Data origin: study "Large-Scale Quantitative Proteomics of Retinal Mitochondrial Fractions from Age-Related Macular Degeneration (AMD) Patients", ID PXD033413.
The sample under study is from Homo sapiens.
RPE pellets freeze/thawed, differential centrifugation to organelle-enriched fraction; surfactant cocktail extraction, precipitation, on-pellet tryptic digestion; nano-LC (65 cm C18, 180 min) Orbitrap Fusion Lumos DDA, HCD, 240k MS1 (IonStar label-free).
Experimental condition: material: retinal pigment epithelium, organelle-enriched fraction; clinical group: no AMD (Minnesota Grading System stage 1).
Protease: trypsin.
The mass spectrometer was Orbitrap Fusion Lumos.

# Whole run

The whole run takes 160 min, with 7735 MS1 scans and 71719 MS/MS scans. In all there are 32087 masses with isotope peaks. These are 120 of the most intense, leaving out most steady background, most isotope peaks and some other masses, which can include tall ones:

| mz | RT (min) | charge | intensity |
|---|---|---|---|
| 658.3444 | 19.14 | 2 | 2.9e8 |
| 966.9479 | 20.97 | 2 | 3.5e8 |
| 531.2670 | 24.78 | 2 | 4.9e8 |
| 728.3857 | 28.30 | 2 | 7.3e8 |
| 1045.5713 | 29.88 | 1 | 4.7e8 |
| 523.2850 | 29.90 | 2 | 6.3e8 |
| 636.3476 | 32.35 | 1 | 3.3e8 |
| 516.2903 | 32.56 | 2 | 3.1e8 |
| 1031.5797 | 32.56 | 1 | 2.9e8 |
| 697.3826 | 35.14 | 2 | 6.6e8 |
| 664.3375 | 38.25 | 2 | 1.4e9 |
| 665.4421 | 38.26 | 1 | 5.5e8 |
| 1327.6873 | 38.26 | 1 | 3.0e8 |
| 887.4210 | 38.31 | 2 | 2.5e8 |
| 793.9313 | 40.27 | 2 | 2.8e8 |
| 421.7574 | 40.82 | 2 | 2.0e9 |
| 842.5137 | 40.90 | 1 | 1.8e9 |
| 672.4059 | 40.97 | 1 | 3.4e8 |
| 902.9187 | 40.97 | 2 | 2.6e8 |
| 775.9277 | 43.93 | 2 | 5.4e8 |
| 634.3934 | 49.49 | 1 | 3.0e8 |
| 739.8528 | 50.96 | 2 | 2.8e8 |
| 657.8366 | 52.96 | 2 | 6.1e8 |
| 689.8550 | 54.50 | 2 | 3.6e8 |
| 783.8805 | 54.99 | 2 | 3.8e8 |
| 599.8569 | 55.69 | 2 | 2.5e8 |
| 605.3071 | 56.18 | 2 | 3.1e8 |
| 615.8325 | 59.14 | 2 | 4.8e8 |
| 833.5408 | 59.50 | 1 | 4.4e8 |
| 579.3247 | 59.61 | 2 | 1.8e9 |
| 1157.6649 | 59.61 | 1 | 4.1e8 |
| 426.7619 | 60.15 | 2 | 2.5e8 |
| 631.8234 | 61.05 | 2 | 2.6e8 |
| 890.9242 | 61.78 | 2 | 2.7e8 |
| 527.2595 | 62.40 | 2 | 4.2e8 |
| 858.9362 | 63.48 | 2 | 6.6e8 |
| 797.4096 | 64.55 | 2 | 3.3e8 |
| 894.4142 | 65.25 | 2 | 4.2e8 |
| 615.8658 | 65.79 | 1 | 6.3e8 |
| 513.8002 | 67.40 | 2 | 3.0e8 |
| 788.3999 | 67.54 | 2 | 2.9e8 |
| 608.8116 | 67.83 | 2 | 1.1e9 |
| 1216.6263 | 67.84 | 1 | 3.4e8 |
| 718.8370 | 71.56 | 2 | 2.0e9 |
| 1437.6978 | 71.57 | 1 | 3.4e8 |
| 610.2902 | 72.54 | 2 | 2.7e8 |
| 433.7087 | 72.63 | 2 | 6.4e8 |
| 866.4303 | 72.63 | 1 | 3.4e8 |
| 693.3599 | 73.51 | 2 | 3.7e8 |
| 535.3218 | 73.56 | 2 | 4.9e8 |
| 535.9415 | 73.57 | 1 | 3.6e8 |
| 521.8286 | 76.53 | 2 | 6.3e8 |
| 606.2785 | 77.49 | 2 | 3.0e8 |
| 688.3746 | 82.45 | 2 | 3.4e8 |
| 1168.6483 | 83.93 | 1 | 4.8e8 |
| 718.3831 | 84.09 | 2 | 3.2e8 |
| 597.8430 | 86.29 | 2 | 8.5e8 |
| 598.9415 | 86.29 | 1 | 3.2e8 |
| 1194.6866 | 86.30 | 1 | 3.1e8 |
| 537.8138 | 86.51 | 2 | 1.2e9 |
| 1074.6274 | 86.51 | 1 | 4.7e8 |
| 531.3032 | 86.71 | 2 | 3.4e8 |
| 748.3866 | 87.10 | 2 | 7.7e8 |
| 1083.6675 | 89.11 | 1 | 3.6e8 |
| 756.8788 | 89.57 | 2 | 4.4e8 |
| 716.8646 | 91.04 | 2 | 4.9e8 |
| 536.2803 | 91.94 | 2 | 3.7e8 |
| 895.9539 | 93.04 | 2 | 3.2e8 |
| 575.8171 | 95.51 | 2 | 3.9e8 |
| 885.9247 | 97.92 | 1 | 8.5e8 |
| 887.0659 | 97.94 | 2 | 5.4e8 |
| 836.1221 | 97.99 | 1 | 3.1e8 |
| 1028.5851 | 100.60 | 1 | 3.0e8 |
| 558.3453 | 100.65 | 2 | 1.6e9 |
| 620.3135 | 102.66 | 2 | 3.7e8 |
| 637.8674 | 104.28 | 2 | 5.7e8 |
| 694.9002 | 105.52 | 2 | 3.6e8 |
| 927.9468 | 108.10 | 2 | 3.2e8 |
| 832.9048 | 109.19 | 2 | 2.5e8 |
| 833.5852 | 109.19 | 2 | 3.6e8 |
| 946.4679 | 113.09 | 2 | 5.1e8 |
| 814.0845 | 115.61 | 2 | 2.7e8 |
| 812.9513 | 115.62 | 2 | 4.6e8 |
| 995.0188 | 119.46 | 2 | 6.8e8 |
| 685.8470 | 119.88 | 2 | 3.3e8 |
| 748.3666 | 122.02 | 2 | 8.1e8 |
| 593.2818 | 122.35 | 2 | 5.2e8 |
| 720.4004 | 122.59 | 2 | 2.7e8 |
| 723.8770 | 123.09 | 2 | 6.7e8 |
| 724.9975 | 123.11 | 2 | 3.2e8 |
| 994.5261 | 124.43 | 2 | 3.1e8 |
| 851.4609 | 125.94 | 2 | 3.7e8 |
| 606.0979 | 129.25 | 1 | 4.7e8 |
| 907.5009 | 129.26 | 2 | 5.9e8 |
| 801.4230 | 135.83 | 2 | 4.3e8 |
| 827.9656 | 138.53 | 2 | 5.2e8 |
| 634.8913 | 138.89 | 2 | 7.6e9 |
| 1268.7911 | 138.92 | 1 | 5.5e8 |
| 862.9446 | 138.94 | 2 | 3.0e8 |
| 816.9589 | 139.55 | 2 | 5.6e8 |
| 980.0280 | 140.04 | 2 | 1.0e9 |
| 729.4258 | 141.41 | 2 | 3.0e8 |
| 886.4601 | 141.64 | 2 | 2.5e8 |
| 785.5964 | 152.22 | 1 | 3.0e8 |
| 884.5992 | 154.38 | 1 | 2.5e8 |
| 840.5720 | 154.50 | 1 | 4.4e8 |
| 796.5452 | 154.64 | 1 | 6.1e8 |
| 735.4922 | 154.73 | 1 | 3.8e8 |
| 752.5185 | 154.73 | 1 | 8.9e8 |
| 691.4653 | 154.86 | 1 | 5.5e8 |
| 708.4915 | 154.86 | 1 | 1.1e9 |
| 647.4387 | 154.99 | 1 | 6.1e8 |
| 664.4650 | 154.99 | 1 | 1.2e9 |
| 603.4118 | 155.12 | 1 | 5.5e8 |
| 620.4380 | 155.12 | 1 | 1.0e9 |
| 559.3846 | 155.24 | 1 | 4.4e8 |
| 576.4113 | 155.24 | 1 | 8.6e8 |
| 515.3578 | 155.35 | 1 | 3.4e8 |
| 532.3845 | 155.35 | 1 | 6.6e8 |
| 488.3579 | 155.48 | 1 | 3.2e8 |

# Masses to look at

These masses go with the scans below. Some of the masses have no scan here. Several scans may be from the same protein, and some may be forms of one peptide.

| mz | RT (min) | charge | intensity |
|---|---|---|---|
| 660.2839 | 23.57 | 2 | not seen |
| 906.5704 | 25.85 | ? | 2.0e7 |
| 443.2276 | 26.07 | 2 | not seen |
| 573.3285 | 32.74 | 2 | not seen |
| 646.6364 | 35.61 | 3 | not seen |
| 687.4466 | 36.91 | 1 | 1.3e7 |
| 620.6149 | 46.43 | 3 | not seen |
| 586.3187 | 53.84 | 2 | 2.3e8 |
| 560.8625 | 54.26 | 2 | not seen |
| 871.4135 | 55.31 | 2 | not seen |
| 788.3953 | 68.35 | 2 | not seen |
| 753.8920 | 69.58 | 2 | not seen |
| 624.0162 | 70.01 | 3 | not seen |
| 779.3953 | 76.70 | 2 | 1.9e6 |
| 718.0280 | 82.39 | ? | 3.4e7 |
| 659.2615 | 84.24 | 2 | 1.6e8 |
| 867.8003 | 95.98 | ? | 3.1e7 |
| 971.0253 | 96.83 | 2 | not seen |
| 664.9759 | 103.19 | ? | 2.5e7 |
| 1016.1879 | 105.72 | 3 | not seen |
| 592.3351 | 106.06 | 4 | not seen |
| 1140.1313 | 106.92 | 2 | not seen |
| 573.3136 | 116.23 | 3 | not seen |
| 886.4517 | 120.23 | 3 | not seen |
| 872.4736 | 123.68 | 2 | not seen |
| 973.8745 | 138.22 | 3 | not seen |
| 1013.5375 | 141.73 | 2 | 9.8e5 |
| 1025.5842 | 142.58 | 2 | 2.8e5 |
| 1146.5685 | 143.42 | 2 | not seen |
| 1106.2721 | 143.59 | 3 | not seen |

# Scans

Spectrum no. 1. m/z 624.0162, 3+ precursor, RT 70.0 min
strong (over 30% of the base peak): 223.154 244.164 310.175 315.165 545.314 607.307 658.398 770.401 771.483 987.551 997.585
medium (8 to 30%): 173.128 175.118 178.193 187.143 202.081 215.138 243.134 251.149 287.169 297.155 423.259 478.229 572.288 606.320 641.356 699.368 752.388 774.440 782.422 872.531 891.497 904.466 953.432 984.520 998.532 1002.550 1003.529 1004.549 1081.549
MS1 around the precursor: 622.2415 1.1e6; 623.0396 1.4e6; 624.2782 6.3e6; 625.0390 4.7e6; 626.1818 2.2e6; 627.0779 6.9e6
Peak annotations:
m/z 175.118: y1 +R
m/z 545.314: y4 +NQK
m/z 658.398: y5 +I
m/z 771.483: y6 +I
m/z 872.531: y7 +T
m/z 987.551: y8 +D
m/z 699.368: b7
m/z 770.401: b8 +A
m/z 752.388: b8-H2O
m/z 1081.549: b11-H2O
m/z 287.169: int. TGK
Match: (-17.03)-QTGKTSIAIDTIINQKR
Confidence: 0.99
Other contenders: nothing close
Protein: ATP synthase F(1) complex subunit alpha, mitochondrial (ATP5F1A, P25705)

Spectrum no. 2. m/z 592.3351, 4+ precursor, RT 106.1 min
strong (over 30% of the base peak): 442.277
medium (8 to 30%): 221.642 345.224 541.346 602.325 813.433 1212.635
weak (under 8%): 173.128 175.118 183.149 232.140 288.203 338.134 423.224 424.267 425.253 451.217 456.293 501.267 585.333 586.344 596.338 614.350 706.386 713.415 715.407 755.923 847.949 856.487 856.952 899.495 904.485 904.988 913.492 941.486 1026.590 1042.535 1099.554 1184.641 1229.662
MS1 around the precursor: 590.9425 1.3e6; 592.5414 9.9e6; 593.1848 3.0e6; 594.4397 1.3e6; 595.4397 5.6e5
Peak annotations:
m/z 175.118: y1 +R
m/z 232.140: y2 +G
m/z 345.224: y3 +I
m/z 442.277: y4 +P
m/z 221.642: y4^2+
m/z 541.346: y5 +V
m/z 856.487: y8 +DSL
m/z 1026.590: y10 +AV
m/z 713.415: y14^2+
m/z 456.293: b4
m/z 585.333: b5 +E
m/z 813.433: b7 +PM
m/z 941.486: b8 +Q
m/z 1042.535: b9 +T
m/z 1099.554: b10 +G
m/z 1212.635: b11 +I
m/z 706.386: b13^2+ +KA
m/z 755.923: b14^2+ +V
m/z 856.952: b16^2+ +DS
m/z 913.492: b17^2+ +L
m/z 424.267: y4-H2O
m/z 425.253: y4-NH3
m/z 847.949: b16-H2O^2+
m/z 904.485: b17-H2O^2+
m/z 904.988: b17-NH3^2+
m/z 173.128: a2
m/z 1184.641: a11
Match: ISVREPMQTGIKAVDSLVPIGR
Confidence: 0.99
Other contenders: nothing close
Protein: ATP synthase F(1) complex subunit alpha, mitochondrial (ATP5F1A, P25705)

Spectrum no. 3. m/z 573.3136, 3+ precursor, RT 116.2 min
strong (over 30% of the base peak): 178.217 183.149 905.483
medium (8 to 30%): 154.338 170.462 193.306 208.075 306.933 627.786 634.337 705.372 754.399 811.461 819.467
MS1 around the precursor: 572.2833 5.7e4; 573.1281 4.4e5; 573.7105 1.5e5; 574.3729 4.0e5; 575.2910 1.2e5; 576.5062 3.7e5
Peak annotations:
m/z 634.337: y5
m/z 705.372: y6 +A
m/z 905.483: y8 +SL
m/z 754.399: y13^2+
m/z 183.149: a2
Match: PILDFNISLAMAKER
Confidence: 0.90
Other contenders: nothing close
Protein: Na(+)/H(+) exchange regulatory cofactor NHE-RF1 (NHERF1, O14745)

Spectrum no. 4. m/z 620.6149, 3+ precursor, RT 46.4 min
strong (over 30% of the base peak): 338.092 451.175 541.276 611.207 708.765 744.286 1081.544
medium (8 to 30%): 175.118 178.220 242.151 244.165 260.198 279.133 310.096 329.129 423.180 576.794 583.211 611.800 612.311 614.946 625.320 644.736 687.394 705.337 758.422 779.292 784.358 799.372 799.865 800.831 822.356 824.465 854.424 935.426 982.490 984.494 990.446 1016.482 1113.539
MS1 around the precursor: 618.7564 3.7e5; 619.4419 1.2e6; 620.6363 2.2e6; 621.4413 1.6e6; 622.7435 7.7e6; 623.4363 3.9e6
Peak annotations:
m/z 260.198: y2 +IK
m/z 824.465: y7
m/z 984.494: y8 +C(+57.02)
m/z 1081.544: y9 +P
m/z 541.276: y9^2+
m/z 576.794: y10^2+ +A
m/z 625.320: y11^2+ +P
m/z 705.337: y12^2+ +C(+57.02)
m/z 338.092: b3 +C(+39.99)GH
m/z 451.175: b4 +L
m/z 611.207: b5 +C(+57.02)
m/z 779.292: b7 +PA
m/z 644.736: b11^2+
m/z 708.765: b12^2+ +Q
m/z 744.286: b13^2+ +A
m/z 800.831: b14^2+ +L
m/z 310.096: a3
m/z 423.180: a4
m/z 583.211: a5
m/z 614.946: parent-NH3^3+
m/z 329.129: int. C(+57.02)PA
Match: C(+39.99)GHLC(+57.02)PAPC(+57.02)HDQALIK
Confidence: 0.70
Other contenders: nothing close
Protein: NF-X1-type zinc finger protein NFXL1 (NFXL1, Q6ZNB6), if the peptide is right

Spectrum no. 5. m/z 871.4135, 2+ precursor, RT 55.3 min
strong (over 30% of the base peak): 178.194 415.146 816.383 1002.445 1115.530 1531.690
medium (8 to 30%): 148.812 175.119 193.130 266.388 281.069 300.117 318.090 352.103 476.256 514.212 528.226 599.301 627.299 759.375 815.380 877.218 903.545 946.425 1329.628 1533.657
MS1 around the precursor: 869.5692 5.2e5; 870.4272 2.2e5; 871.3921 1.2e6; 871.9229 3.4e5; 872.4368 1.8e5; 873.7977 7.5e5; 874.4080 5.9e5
Peak annotations:
m/z 175.119: y1 +R
m/z 816.383: y8
m/z 1002.445: y10 +GE
m/z 1115.530: y11 +I
m/z 1329.628: y13 +DV
m/z 1531.690: y15 +SD
m/z 528.226: b5
m/z 627.299: b6 +V
m/z 193.130: b2-H2O
m/z 599.301: a6
m/z 300.117: int. PSD
m/z 415.146: int. PSDD
m/z 514.212: int. PSDDV
Match: LPSDDVIGEGPGETEAR
Confidence: 0.99
Other contenders: nothing close
Protein: Katanin-interacting protein (KATNIP, O60303)

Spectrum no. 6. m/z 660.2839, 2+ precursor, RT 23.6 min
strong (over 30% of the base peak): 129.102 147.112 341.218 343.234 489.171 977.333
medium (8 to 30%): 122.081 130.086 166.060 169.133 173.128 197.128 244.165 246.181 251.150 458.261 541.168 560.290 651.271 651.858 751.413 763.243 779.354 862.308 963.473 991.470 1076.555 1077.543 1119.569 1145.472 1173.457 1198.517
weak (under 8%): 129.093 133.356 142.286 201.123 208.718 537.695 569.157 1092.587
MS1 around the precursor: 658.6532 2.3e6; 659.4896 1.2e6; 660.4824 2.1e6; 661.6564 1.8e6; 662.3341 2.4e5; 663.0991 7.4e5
Peak annotations:
m/z 147.112: y1 +K
m/z 246.181: y2 +V
m/z 343.234: y3 +P
m/z 458.261: y4 +D
m/z 751.413: y7 +GHV
m/z 569.157: b4
m/z 763.243: b6 +GH
m/z 862.308: b7 +V
m/z 977.333: b8 +D
m/z 489.171: b8^2+
m/z 537.695: b9^2+ +P
m/z 1173.457: b10 +V
m/z 129.102: y1-H2O
m/z 130.086: y1-NH3
m/z 541.168: a4
m/z 169.133: int. PV-CO
m/z 197.128: int. PV
Match: C(+57.02)Q(-17.03)C(+57.02)HGHVDPVK
Confidence: 0.75
Other contenders: nothing close
Protein: Multiple epidermal growth factor-like domains protein 9 (MEGF9, Q9H1U4), if the peptide is right

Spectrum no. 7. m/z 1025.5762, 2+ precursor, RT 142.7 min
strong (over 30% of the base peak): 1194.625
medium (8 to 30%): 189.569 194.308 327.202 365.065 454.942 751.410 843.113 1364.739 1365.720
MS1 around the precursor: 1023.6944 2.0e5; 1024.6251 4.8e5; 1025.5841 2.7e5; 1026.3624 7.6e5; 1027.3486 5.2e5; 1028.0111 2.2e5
Peak annotations:
m/z 751.410: y7
m/z 1194.625: y11
m/z 1364.739: y13 +GI
m/z 327.202: b3 +LVN
Match: LVNVFLGIPFAQPPLGPDR
Confidence: 0.60
Other contenders: nothing close
Protein: Carboxylesterase 3 (CES3, Q6UWW8), if the peptide is right

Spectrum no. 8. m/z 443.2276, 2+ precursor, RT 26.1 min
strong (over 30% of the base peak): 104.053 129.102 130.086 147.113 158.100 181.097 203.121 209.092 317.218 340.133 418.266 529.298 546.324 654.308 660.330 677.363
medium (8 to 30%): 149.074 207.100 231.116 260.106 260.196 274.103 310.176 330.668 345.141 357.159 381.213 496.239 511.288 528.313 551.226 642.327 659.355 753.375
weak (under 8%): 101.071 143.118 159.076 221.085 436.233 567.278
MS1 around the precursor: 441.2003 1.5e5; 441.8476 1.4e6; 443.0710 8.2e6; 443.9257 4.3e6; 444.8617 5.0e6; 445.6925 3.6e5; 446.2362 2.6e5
Peak annotations:
m/z 147.113: y1 +K
m/z 260.196: y2 +I
m/z 317.218: y3 +G
m/z 418.266: y4 +T
m/z 546.324: y5 +Q
m/z 677.363: y6 +M
m/z 209.092: b2 +(-18.01)-EP
m/z 340.133: b3 +M
m/z 129.102: y1-H2O
m/z 130.086: y1-NH3
m/z 528.313: y5-H2O
m/z 529.298: y5-NH3
m/z 659.355: y6-H2O
m/z 551.226: b5-H2O
m/z 181.097: a2
m/z 159.076: int. TG
m/z 260.106: int. MQ
m/z 357.159: int. PMQ
m/z 101.071: immonium Q
m/z 104.053: immonium M
Match: (-18.01)-EPMQTGIK
Confidence: 0.75
Other contenders: nothing close
Protein: ATP synthase F(1) complex subunit alpha, mitochondrial (ATP5F1A, P25705), if the peptide is right

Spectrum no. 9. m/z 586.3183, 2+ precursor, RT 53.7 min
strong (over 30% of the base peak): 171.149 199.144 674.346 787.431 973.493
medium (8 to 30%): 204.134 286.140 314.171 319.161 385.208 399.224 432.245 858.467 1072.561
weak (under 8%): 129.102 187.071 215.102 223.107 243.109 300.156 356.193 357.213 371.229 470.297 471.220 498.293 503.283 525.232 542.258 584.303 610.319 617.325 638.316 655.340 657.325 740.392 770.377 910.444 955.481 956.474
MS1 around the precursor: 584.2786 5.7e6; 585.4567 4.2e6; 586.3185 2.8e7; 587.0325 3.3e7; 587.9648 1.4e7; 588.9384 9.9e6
Peak annotations:
m/z 204.134: y2 +GK
m/z 319.161: y3 +D
m/z 432.245: y4 +I
m/z 503.283: y5 +A
m/z 617.325: y6 +N
m/z 674.346: y7 +G
m/z 787.431: y8 +L
m/z 858.467: y9 +A
m/z 973.493: y10 +D
m/z 1072.561: y11 +V
m/z 199.144: b2 +VV
m/z 314.171: b3 +D
m/z 385.208: b4 +A
m/z 498.293: b5 +L
m/z 740.392: b8 +GNA
m/z 129.102: y1-H2O
m/z 657.325: y7-NH3
m/z 955.481: y10-H2O
m/z 956.474: y10-NH3
m/z 171.149: a2
m/z 357.213: a4
m/z 470.297: a5
m/z 187.071: int. DA
m/z 215.102: int. VD
m/z 243.109: int. GNA
m/z 286.140: int. VDA
m/z 300.156: int. DAL
m/z 356.193: int. ALGN
m/z 399.224: int. VDAL
Match: VVDALGNAIDGK
Confidence: 0.99
Other contenders: nothing close
Protein: ATP synthase F(1) complex subunit alpha, mitochondrial (ATP5F1A, P25705)

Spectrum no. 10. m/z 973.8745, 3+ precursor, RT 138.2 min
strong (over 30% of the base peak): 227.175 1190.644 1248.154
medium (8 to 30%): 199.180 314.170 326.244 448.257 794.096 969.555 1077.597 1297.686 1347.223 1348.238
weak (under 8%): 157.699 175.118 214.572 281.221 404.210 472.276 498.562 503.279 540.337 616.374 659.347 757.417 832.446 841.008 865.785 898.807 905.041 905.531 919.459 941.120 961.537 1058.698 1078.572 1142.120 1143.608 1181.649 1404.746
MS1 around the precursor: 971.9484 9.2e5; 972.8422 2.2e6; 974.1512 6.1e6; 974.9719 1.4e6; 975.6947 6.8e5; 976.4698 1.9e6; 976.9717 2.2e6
Peak annotations:
m/z 175.118: y1 +R
m/z 841.008: y14^2+
m/z 905.041: y15^2+ +Q
m/z 969.555: y16^2+ +E
m/z 1077.597: y18^2+ +TD
m/z 1142.120: y19^2+ +E
m/z 1190.644: y20^2+ +P
m/z 1248.154: y21^2+ +D
m/z 1297.686: y22^2+ +V
m/z 1347.223: y23^2+ +V
m/z 227.175: b2 +LL
m/z 326.244: b3 +V
m/z 540.337: b5 +VD
m/z 1181.649: y10-NH3
m/z 199.180: a2
m/z 314.170: int. VVD
Match: LLVVDPETDEQLQKLGVQVREELLR
Confidence: 0.90
Other contenders: nothing close
Protein: Na(+)/H(+) exchange regulatory cofactor NHE-RF1 (NHERF1, O14745)

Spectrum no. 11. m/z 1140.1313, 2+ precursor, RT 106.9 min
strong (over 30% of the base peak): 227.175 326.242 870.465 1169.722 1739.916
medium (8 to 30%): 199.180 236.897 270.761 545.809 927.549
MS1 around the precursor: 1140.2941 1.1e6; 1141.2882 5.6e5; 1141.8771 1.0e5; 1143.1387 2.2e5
Compared with scan 10, the neutral mass is about 640.35 Da lighter. Shared peaks include scan 10's b2 and b3. Shifted by that mass, divided by the ion's charge: scan 10's y20^2+ to 870.465 (y15^2+ here).
Peak annotations:
m/z 1739.916: y15
m/z 870.465: y15^2+
m/z 227.175: b2 +LL
m/z 326.242: b3 +V
m/z 199.180: a2
Match: LLVVDPETDEQLQKLGVQVR
Confidence: 0.60
Other contenders: nothing close
Protein: Na(+)/H(+) exchange regulatory cofactor NHE-RF1 (NHERF1, O14745), if the peptide is right

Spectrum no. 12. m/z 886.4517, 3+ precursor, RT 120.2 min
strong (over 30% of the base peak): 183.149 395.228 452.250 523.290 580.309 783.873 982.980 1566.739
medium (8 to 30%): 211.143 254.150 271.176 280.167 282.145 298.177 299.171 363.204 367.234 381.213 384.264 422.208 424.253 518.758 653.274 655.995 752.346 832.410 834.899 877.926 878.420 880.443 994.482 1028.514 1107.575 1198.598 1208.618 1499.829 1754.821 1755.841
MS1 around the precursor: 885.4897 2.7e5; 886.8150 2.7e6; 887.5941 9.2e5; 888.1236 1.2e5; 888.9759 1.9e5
Peak annotations:
m/z 422.208: y4
m/z 653.274: y6 +C(+57.02)A
m/z 752.346: y7 +V
m/z 880.443: y8 +K
m/z 994.482: y9 +N
m/z 1107.575: y10 +I
m/z 1208.618: y11 +T
m/z 1566.739: y14 +PC(+57.02)T
m/z 783.873: y14^2+
m/z 1754.821: y16 +ST
m/z 877.926: y16^2+
m/z 982.980: y18^2+ +PI
m/z 282.145: b3 +(-17.03)-QAV
m/z 395.228: b4 +L
m/z 452.250: b5 +G
m/z 523.290: b6 +A
m/z 580.309: b7 +G
m/z 254.150: a3
m/z 367.234: a4
m/z 424.253: a5
m/z 183.149: int. LP-CO
m/z 211.143: int. LP
m/z 280.167: int. PIS-H2O
m/z 298.177: int. PIS
m/z 299.171: int. LGAG
m/z 878.420: y16^2+ isotope
Match: (-17.03)-QAVLGAGLPISTPC(+57.02)TTINKVC(+57.02)ASGMK
Confidence: 0.99
Other contenders: nothing close
Protein: Acetyl-CoA acetyltransferase, mitochondrial (ACAT1, P24752)

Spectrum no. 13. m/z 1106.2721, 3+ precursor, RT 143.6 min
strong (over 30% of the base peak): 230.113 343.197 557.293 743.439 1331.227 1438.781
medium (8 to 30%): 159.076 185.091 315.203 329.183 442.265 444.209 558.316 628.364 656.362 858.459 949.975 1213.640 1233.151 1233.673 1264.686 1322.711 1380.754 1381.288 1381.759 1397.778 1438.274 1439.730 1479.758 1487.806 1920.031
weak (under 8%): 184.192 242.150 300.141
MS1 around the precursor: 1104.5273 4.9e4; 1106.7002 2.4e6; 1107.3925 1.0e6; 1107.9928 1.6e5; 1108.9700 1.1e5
Peak annotations:
m/z 558.316: y6
m/z 743.439: y8 +GK
m/z 858.459: y9 +D
m/z 1213.640: y13
m/z 1397.778: y15 +AL
m/z 1233.151: y25^2+
m/z 1331.227: y27^2+ +PV
m/z 1380.754: y28^2+ +V
m/z 1438.274: y29^2+ +D
m/z 1487.806: y30^2+ +V
m/z 159.076: b2 +TG
m/z 230.113: b3 +A
m/z 343.197: b4 +I
m/z 442.265: b5 +V
m/z 557.293: b6 +D
m/z 656.362: b7 +V
m/z 1920.031: b19
m/z 242.150: y5-H2O^2+
m/z 1322.711: y27-NH3^2+
m/z 315.203: a4
m/z 628.364: a7
m/z 1438.781: y29^2+ isotope
Match: TGAIVDVPVGEELLGRVVDALGNAIDGKGPIGSK
Confidence: 0.90
Other contenders: nothing close
Protein: ATP synthase F(1) complex subunit alpha, mitochondrial (ATP5F1A, P25705)

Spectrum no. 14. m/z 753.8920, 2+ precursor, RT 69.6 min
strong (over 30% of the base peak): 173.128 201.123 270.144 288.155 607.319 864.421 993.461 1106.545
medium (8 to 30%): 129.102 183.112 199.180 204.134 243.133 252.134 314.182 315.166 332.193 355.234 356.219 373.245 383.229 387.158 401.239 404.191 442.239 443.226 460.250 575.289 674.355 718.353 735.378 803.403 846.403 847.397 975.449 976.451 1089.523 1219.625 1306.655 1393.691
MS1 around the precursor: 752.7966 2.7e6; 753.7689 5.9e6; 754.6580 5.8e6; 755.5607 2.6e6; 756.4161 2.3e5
Peak annotations:
m/z 204.134: y2 +GK
m/z 332.193: y3 +Q
m/z 460.250: y4 +Q
m/z 607.319: y5 +F
m/z 735.378: y6 +Q
m/z 864.421: y7 +E
m/z 993.461: y8 +E
m/z 1106.545: y9 +L
m/z 1219.625: y10 +L
m/z 1306.655: y11 +S
m/z 1393.691: y12 +S
m/z 201.123: b2 +IS
m/z 288.155: b3 +S
m/z 401.239: b4 +L
m/z 129.102: y1-H2O
m/z 314.182: y3-H2O
m/z 315.166: y3-NH3
m/z 442.239: y4-H2O
m/z 443.226: y4-NH3
m/z 718.353: y6-NH3
m/z 846.403: y7-H2O
m/z 847.397: y7-NH3
m/z 975.449: y8-H2O
m/z 1089.523: y9-NH3
m/z 183.112: b2-H2O
m/z 270.144: b3-H2O
m/z 383.229: b4-H2O
m/z 173.128: a2
m/z 373.245: a4
m/z 243.133: int. LE
m/z 356.219: int. LLE
m/z 404.191: int. QFQ
m/z 976.451: y8-H2O isotope
Match: ISSLLEEQFQQGK
Confidence: 0.99
Other contenders: nothing close
Protein: Small ribosomal subunit protein eS8 (RPS8, P62241)

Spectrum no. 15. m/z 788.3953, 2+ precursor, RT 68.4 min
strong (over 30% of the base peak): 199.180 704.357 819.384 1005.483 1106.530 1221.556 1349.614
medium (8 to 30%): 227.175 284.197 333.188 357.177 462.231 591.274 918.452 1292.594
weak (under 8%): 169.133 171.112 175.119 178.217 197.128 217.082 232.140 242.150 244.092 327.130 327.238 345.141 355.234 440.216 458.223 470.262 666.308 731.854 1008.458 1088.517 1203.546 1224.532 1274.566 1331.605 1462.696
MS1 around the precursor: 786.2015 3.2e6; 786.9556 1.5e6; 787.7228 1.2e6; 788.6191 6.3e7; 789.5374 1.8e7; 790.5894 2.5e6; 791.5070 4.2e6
Peak annotations:
m/z 175.119: y1 +R
m/z 232.140: y2 +G
m/z 333.188: y3 +T
m/z 462.231: y4 +E
m/z 591.274: y5 +E
m/z 704.357: y6 +L
m/z 819.384: y7 +D
m/z 918.452: y8 +V
m/z 1005.483: y9 +S
m/z 1106.530: y10 +T
m/z 1221.556: y11 +D
m/z 1292.594: y12 +A
m/z 1349.614: y13 +G
m/z 1462.696: y14 +L
m/z 731.854: y14^2+
m/z 227.175: b2 +IL
m/z 284.197: b3 +G
m/z 355.234: b4 +A
m/z 470.262: b5 +D
m/z 1088.517: y10-H2O
m/z 1203.546: y11-H2O
m/z 1331.605: y13-H2O
m/z 666.308: y13-H2O^2+
m/z 199.180: a2
m/z 327.238: a4
m/z 171.112: int. LG
m/z 217.082: int. DT
m/z 242.150: int. LGA
m/z 244.092: int. GAD
m/z 345.141: int. GADT
m/z 357.177: int. LGAD
Match: ILGADTSVDLEETGR
Confidence: 0.99
Other contenders: nothing close
Protein: ATP synthase F(1) complex subunit alpha, mitochondrial (ATP5F1A, P25705)

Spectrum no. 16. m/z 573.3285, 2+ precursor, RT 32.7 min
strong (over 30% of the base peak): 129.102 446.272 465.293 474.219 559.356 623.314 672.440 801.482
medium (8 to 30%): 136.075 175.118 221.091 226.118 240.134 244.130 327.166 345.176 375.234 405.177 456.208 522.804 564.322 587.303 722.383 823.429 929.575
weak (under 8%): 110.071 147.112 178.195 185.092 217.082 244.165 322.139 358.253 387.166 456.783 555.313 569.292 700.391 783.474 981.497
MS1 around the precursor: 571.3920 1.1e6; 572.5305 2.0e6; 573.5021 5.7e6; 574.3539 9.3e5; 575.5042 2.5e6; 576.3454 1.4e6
Peak annotations:
m/z 175.118: y1 +R
m/z 375.234: y3 +TV
m/z 446.272: y4 +A
m/z 559.356: y5 +I
m/z 672.440: y6 +L
m/z 801.482: y7 +E
m/z 929.575: y8 +K
m/z 465.293: y8^2+
m/z 522.804: y9^2+ +D
m/z 217.082: b2 +TD
m/z 345.176: b3 +K
m/z 474.219: b4 +E
m/z 587.303: b5 +L
m/z 700.391: b6 +I
m/z 783.474: y7-H2O
m/z 456.783: y8-NH3^2+
m/z 327.166: b3-H2O
m/z 456.208: b4-H2O
m/z 569.292: b5-H2O
m/z 564.322: parent-H2O^2+
m/z 244.130: int. DK
Match: TDKELIATVR
Confidence: 0.99
Other contenders: nothing close
Protein: Flotillin-2 (FLOT2, Q14254)

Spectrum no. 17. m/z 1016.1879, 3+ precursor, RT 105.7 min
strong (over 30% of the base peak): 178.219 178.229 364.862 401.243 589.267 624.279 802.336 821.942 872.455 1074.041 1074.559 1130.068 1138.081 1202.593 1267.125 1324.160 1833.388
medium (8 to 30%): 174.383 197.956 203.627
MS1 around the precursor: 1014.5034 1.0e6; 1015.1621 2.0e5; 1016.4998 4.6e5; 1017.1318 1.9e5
Peak annotations:
m/z 872.455: y16^2+
m/z 1074.041: y19^2+ +FQQ
m/z 1138.081: y20^2+ +Q
m/z 1202.593: y21^2+ +E
m/z 1267.125: y22^2+ +E
m/z 401.243: b4
Match: ISSLLEEQFQQGKLLAC(+57.02)IASRPGQC(+57.02)GR
Confidence: 0.60
Other contenders: nothing close
Protein: Small ribosomal subunit protein eS8 (RPS8, P62241), if the peptide is right

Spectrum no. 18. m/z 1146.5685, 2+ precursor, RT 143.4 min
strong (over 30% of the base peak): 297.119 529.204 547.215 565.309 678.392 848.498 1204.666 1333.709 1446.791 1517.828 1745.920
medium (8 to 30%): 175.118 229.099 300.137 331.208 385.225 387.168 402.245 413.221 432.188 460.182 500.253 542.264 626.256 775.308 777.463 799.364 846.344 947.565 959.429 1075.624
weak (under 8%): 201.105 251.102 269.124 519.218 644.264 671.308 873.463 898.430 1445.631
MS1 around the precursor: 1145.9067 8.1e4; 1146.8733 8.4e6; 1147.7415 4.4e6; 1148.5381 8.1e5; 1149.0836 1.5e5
Peak annotations:
m/z 175.118: y1 +R
m/z 331.208: y3 +GV
m/z 402.245: y4 +A
m/z 565.309: y5 +Y
m/z 678.392: y6 +I
m/z 777.463: y7 +V
m/z 848.498: y8 +A
m/z 947.565: y9 +V
m/z 1075.624: y10 +Q
m/z 1204.666: y11 +E
m/z 1333.709: y12 +E
m/z 1446.791: y13 +I
m/z 1517.828: y14 +A
m/z 1745.920: y16 +PM
m/z 873.463: y16^2+
m/z 297.119: b3 +(-17.03)-QGQ
m/z 460.182: b4 +Y
m/z 547.215: b5 +S
m/z 644.264: b6 +P
m/z 775.308: b7 +M
m/z 846.344: b8 +A
m/z 959.429: b9 +I
m/z 529.204: b5-H2O
m/z 626.256: b6-H2O
m/z 269.124: a3
m/z 432.188: a4
m/z 519.218: a5
m/z 201.105: int. PM-CO
m/z 229.099: int. PM
m/z 251.102: int. YS
m/z 300.137: int. PMA
m/z 387.168: int. SPMA
m/z 413.221: int. PMAI
m/z 542.264: int. PMAIE
m/z 671.308: int. PMAIEE
Match: (-17.03)-QGQYSPMAIEEQVAVIYAGVR
Confidence: 0.99
Other contenders: nothing close
Protein: ATP synthase F(1) complex subunit alpha, mitochondrial (ATP5F1A, P25705)

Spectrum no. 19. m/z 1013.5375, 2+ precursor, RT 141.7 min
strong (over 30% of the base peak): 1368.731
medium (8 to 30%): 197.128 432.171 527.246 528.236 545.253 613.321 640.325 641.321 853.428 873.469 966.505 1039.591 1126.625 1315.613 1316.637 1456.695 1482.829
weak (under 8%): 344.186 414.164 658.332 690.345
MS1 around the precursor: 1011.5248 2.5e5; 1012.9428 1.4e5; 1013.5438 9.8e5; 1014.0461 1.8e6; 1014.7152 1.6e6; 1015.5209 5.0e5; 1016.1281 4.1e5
Peak annotations:
m/z 873.469: y7
m/z 1368.731: y12
m/z 545.253: b5
m/z 658.332: b6 +L
m/z 527.246: b5-H2O
m/z 528.236: b5-NH3
m/z 640.325: b6-H2O
m/z 641.321: b6-NH3
m/z 432.171: int. SNTE
Match: ISNTELPGDILDELLQQK
Confidence: 0.60
Other contenders: nothing close
Protein: Katanin-interacting protein (KATNIP, O60303), if the peptide is right

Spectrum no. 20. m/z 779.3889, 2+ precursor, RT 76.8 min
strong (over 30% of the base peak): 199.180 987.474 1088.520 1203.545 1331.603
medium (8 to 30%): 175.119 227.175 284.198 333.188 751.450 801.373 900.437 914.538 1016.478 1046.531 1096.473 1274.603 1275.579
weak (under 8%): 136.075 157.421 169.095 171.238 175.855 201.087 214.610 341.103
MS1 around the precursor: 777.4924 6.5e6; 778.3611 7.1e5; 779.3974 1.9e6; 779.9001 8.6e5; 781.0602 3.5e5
Against scan 15, this peptide measures about 18.01 Da lighter. Recurring here: scan 15's b2, b3, y1 and y3. Shifted by that mass: that scan's y7 to 801.373, y8 to 900.437, y9 to 987.474, y10 to 1088.520, y11 to 1203.545.
Peak annotations:
m/z 175.119: y1 +R
m/z 333.188: y3 +TG
m/z 801.373: y7
m/z 900.437: y8 +V
m/z 987.474: y9 +S
m/z 1088.520: y10 +T
m/z 1203.545: y11 +D
m/z 1331.603: y13 +GA
m/z 227.175: b2 +IL
m/z 284.198: b3 +G
m/z 199.180: a2
Match: ILGADTSVD(-18.01)LEETGR
Confidence: 0.70
Other contenders: ILGADTSVDLE(-18.01)ETGR - 0.10; ILGADTSVDLEE(-18.01)TGR - 0.10
The fragments leave the site open.
Protein: ATP synthase F(1) complex subunit alpha, mitochondrial (ATP5F1A, P25705)

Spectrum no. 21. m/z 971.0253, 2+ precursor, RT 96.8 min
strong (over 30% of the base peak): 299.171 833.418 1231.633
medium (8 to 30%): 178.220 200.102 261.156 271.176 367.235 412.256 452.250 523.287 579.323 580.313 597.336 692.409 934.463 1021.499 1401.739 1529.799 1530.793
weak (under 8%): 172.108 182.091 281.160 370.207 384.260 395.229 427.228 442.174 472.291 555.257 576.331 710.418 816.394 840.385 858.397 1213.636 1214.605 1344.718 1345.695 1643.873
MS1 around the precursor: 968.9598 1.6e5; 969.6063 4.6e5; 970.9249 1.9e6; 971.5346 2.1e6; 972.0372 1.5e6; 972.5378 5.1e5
Peak annotations:
m/z 261.156: y2 +NK
m/z 576.331: y5 +TTI
m/z 833.418: y7 +PC(+57.02)
m/z 934.463: y8 +T
m/z 1021.499: y9 +S
m/z 1231.633: y11 +PI
m/z 1344.718: y12 +L
m/z 1401.739: y13 +G
m/z 1529.799: y15 +GA
m/z 200.102: b2 +QA
m/z 299.171: b3 +V
m/z 412.256: b4 +L
m/z 597.336: b7 +GAG
m/z 710.418: b8 +L
m/z 816.394: y7-NH3
m/z 1214.605: y11-NH3
m/z 182.091: b2-H2O
m/z 281.160: b3-H2O
m/z 395.229: b4-NH3
m/z 452.250: b5-NH3
m/z 523.287: b6-NH3
m/z 579.323: b7-H2O
m/z 580.313: b7-NH3
m/z 692.409: b8-H2O
m/z 172.108: a2
m/z 271.176: a3
m/z 384.260: a4
m/z 1530.793: y15 isotope
Match: QAVLGAGLPISTPC(+57.02)TTINK
Confidence: 0.99
Other contenders: nothing close
Protein: Acetyl-CoA acetyltransferase, mitochondrial (ACAT1, P24752)

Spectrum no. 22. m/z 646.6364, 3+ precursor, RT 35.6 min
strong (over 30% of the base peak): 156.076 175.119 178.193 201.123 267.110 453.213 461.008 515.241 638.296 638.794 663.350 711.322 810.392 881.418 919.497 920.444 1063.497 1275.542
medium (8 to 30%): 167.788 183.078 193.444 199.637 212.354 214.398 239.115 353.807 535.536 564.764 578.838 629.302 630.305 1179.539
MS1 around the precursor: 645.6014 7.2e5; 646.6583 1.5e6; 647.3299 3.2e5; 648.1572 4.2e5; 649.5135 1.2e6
Peak annotations:
m/z 711.322: y6
m/z 810.392: y7 +V
m/z 881.418: y8 +A
m/z 1275.542: y11 +PC(+57.02)H
m/z 638.296: y11^2+
m/z 267.110: b2 +HE
m/z 453.213: b4 +VS
m/z 663.350: b6 +PL
m/z 920.444: b8 +PC(+57.02)
m/z 564.764: b10^2+ +HA
m/z 239.115: a2
m/z 638.794: y11^2+ isotope
Match: HEVSPLPC(+57.02)HAVGPYSC(+57.02)K
Confidence: 0.90
Other contenders: nothing close
Protein: NF-X1-type zinc finger protein NFXL1 (NFXL1, Q6ZNB6)

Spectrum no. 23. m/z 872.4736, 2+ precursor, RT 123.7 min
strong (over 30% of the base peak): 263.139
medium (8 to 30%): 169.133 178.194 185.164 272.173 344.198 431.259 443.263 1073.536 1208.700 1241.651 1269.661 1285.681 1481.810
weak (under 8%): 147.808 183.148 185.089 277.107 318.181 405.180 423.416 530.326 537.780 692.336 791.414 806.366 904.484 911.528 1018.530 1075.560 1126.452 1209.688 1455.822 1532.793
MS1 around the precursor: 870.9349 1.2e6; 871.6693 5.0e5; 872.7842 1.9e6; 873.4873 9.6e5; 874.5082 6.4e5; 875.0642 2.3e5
Peak annotations:
m/z 263.139: y2 +PF
m/z 791.414: b7
m/z 904.484: b8 +L
m/z 1018.530: b9 +N
m/z 1075.560: b10 +G
m/z 1285.681: b12 +PL
m/z 1481.810: b14 +PV
m/z 344.198: y3-H2O
m/z 185.164: a2
m/z 692.336: int. PSQEHL
Match: VIPSQEHLNGPLPVPF
Confidence: 0.90
Other contenders: nothing close
Protein: Na(+)/H(+) exchange regulatory cofactor NHE-RF1 (NHERF1, O14745)

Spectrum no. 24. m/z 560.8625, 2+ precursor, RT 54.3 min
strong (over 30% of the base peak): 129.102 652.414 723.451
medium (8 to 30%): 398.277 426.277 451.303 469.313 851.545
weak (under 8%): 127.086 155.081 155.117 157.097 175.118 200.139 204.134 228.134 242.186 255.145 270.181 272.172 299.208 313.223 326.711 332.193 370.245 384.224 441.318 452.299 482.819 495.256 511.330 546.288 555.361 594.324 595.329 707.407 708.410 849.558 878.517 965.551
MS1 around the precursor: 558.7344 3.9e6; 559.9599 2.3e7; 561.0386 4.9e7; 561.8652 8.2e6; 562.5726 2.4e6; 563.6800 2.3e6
Peak annotations:
m/z 175.118: y1 +R
m/z 272.172: y2 +P
m/z 555.361: y5 +GII
m/z 652.414: y6 +P
m/z 326.711: y6^2+
m/z 723.451: y7 +A
m/z 851.545: y8 +K
m/z 426.277: y8^2+
m/z 482.819: y9^2+ +L
m/z 511.330: y10^2+ +G
m/z 157.097: b2 +VG
m/z 270.181: b3 +L
m/z 398.277: b4 +K
m/z 469.313: b5 +A
m/z 849.558: b9
m/z 255.145: y2-NH3
m/z 451.303: b5-H2O
m/z 129.102: a2
m/z 242.186: a3
m/z 441.318: a5
m/z 200.139: int. KA
m/z 299.208: int. GLK
m/z 313.223: int. LKA
m/z 370.245: int. GLKA
Match: VGLKAPGIIPR
Confidence: 0.99
Other contenders: nothing close
Protein: ATP synthase F(1) complex subunit alpha, mitochondrial (ATP5F1A, P25705)
Looks chimeric with: GPSGLLVYQGK/2 at m/z 559.81, with b2 155.081, y2 204.134, y3 332.193, y4 495.256, y5 594.324, y6 707.407

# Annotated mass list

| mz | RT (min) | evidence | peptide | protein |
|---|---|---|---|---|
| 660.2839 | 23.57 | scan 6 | C(+57.02)Q(-17.03)C(+57.02)HGHVDPVK (uncertain) | MEGF9, if the peptide is right |
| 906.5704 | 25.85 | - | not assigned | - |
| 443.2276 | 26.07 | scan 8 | (-18.01)-EPMQTGIK (uncertain) | ATP5F1A, if the peptide is right |
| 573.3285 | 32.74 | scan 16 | TDKELIATVR | FLOT2 |
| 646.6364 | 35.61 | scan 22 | HEVSPLPC(+57.02)HAVGPYSC(+57.02)K | NFXL1 |
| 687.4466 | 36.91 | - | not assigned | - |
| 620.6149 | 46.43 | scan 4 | C(+39.99)GHLC(+57.02)PAPC(+57.02)HDQALIK (uncertain) | NFXL1, if the peptide is right |
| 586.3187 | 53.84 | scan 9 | VVDALGNAIDGK | ATP5F1A |
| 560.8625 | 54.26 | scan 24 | VGLKAPGIIPR | ATP5F1A |
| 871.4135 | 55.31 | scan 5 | LPSDDVIGEGPGETEAR | KATNIP |
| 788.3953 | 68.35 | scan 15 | ILGADTSVDLEETGR | ATP5F1A |
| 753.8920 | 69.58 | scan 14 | ISSLLEEQFQQGK | RPS8 |
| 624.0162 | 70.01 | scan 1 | (-17.03)-QTGKTSIAIDTIINQKR | ATP5F1A |
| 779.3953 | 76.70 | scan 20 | ILGADTSVD(-18.01)LEETGR (site uncertain) | ATP5F1A |
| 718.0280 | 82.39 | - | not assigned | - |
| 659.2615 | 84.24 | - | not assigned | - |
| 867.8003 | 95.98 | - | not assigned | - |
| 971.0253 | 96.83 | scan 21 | QAVLGAGLPISTPC(+57.02)TTINK | ACAT1 |
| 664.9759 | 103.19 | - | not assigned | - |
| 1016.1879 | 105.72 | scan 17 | ISSLLEEQFQQGKLLAC(+57.02)IASRPGQC(+57.02)GR (uncertain) | RPS8, if the peptide is right |
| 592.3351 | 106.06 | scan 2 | ISVREPMQTGIKAVDSLVPIGR | ATP5F1A |
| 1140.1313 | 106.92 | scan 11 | LLVVDPETDEQLQKLGVQVR (uncertain) | NHERF1, if the peptide is right |
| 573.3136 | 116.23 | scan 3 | PILDFNISLAMAKER | NHERF1 |
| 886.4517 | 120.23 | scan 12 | (-17.03)-QAVLGAGLPISTPC(+57.02)TTINKVC(+57.02)ASGMK | ACAT1 |
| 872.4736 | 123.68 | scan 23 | VIPSQEHLNGPLPVPF | NHERF1 |
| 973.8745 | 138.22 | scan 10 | LLVVDPETDEQLQKLGVQVREELLR | NHERF1 |
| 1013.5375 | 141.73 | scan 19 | ISNTELPGDILDELLQQK (uncertain) | KATNIP, if the peptide is right |
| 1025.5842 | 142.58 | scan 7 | LVNVFLGIPFAQPPLGPDR (uncertain) | CES3, if the peptide is right |
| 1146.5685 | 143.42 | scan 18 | (-17.03)-QGQYSPMAIEEQVAVIYAGVR | ATP5F1A |
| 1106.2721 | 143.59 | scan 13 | TGAIVDVPVGEELLGRVVDALGNAIDGKGPIGSK | ATP5F1A |

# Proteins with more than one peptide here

- Scans 1, 2, 9, 13, 15, 18, 20 and 24: 7 peptides of ATP synthase F(1) complex subunit alpha, mitochondrial (ATP5F1A, P25705). These scans cover residues 59-73, 134-167, 172-204, 215-231 and 473-493 of its 553 residues. Scan 8 may belong here too.
- Scans 3, 10 and 23: 3 peptides of Na(+)/H(+) exchange regulatory cofactor NHE-RF1 (NHERF1, O14745). These scans cover residues 88-112, 244-259 and 319-333 of its 358 residues. Scan 11 may belong here too.
- Scans 12 and 21: 2 peptides of Acetyl-CoA acetyltransferase, mitochondrial (ACAT1, P24752). These scans cover residues 106-131 of its 427 residues.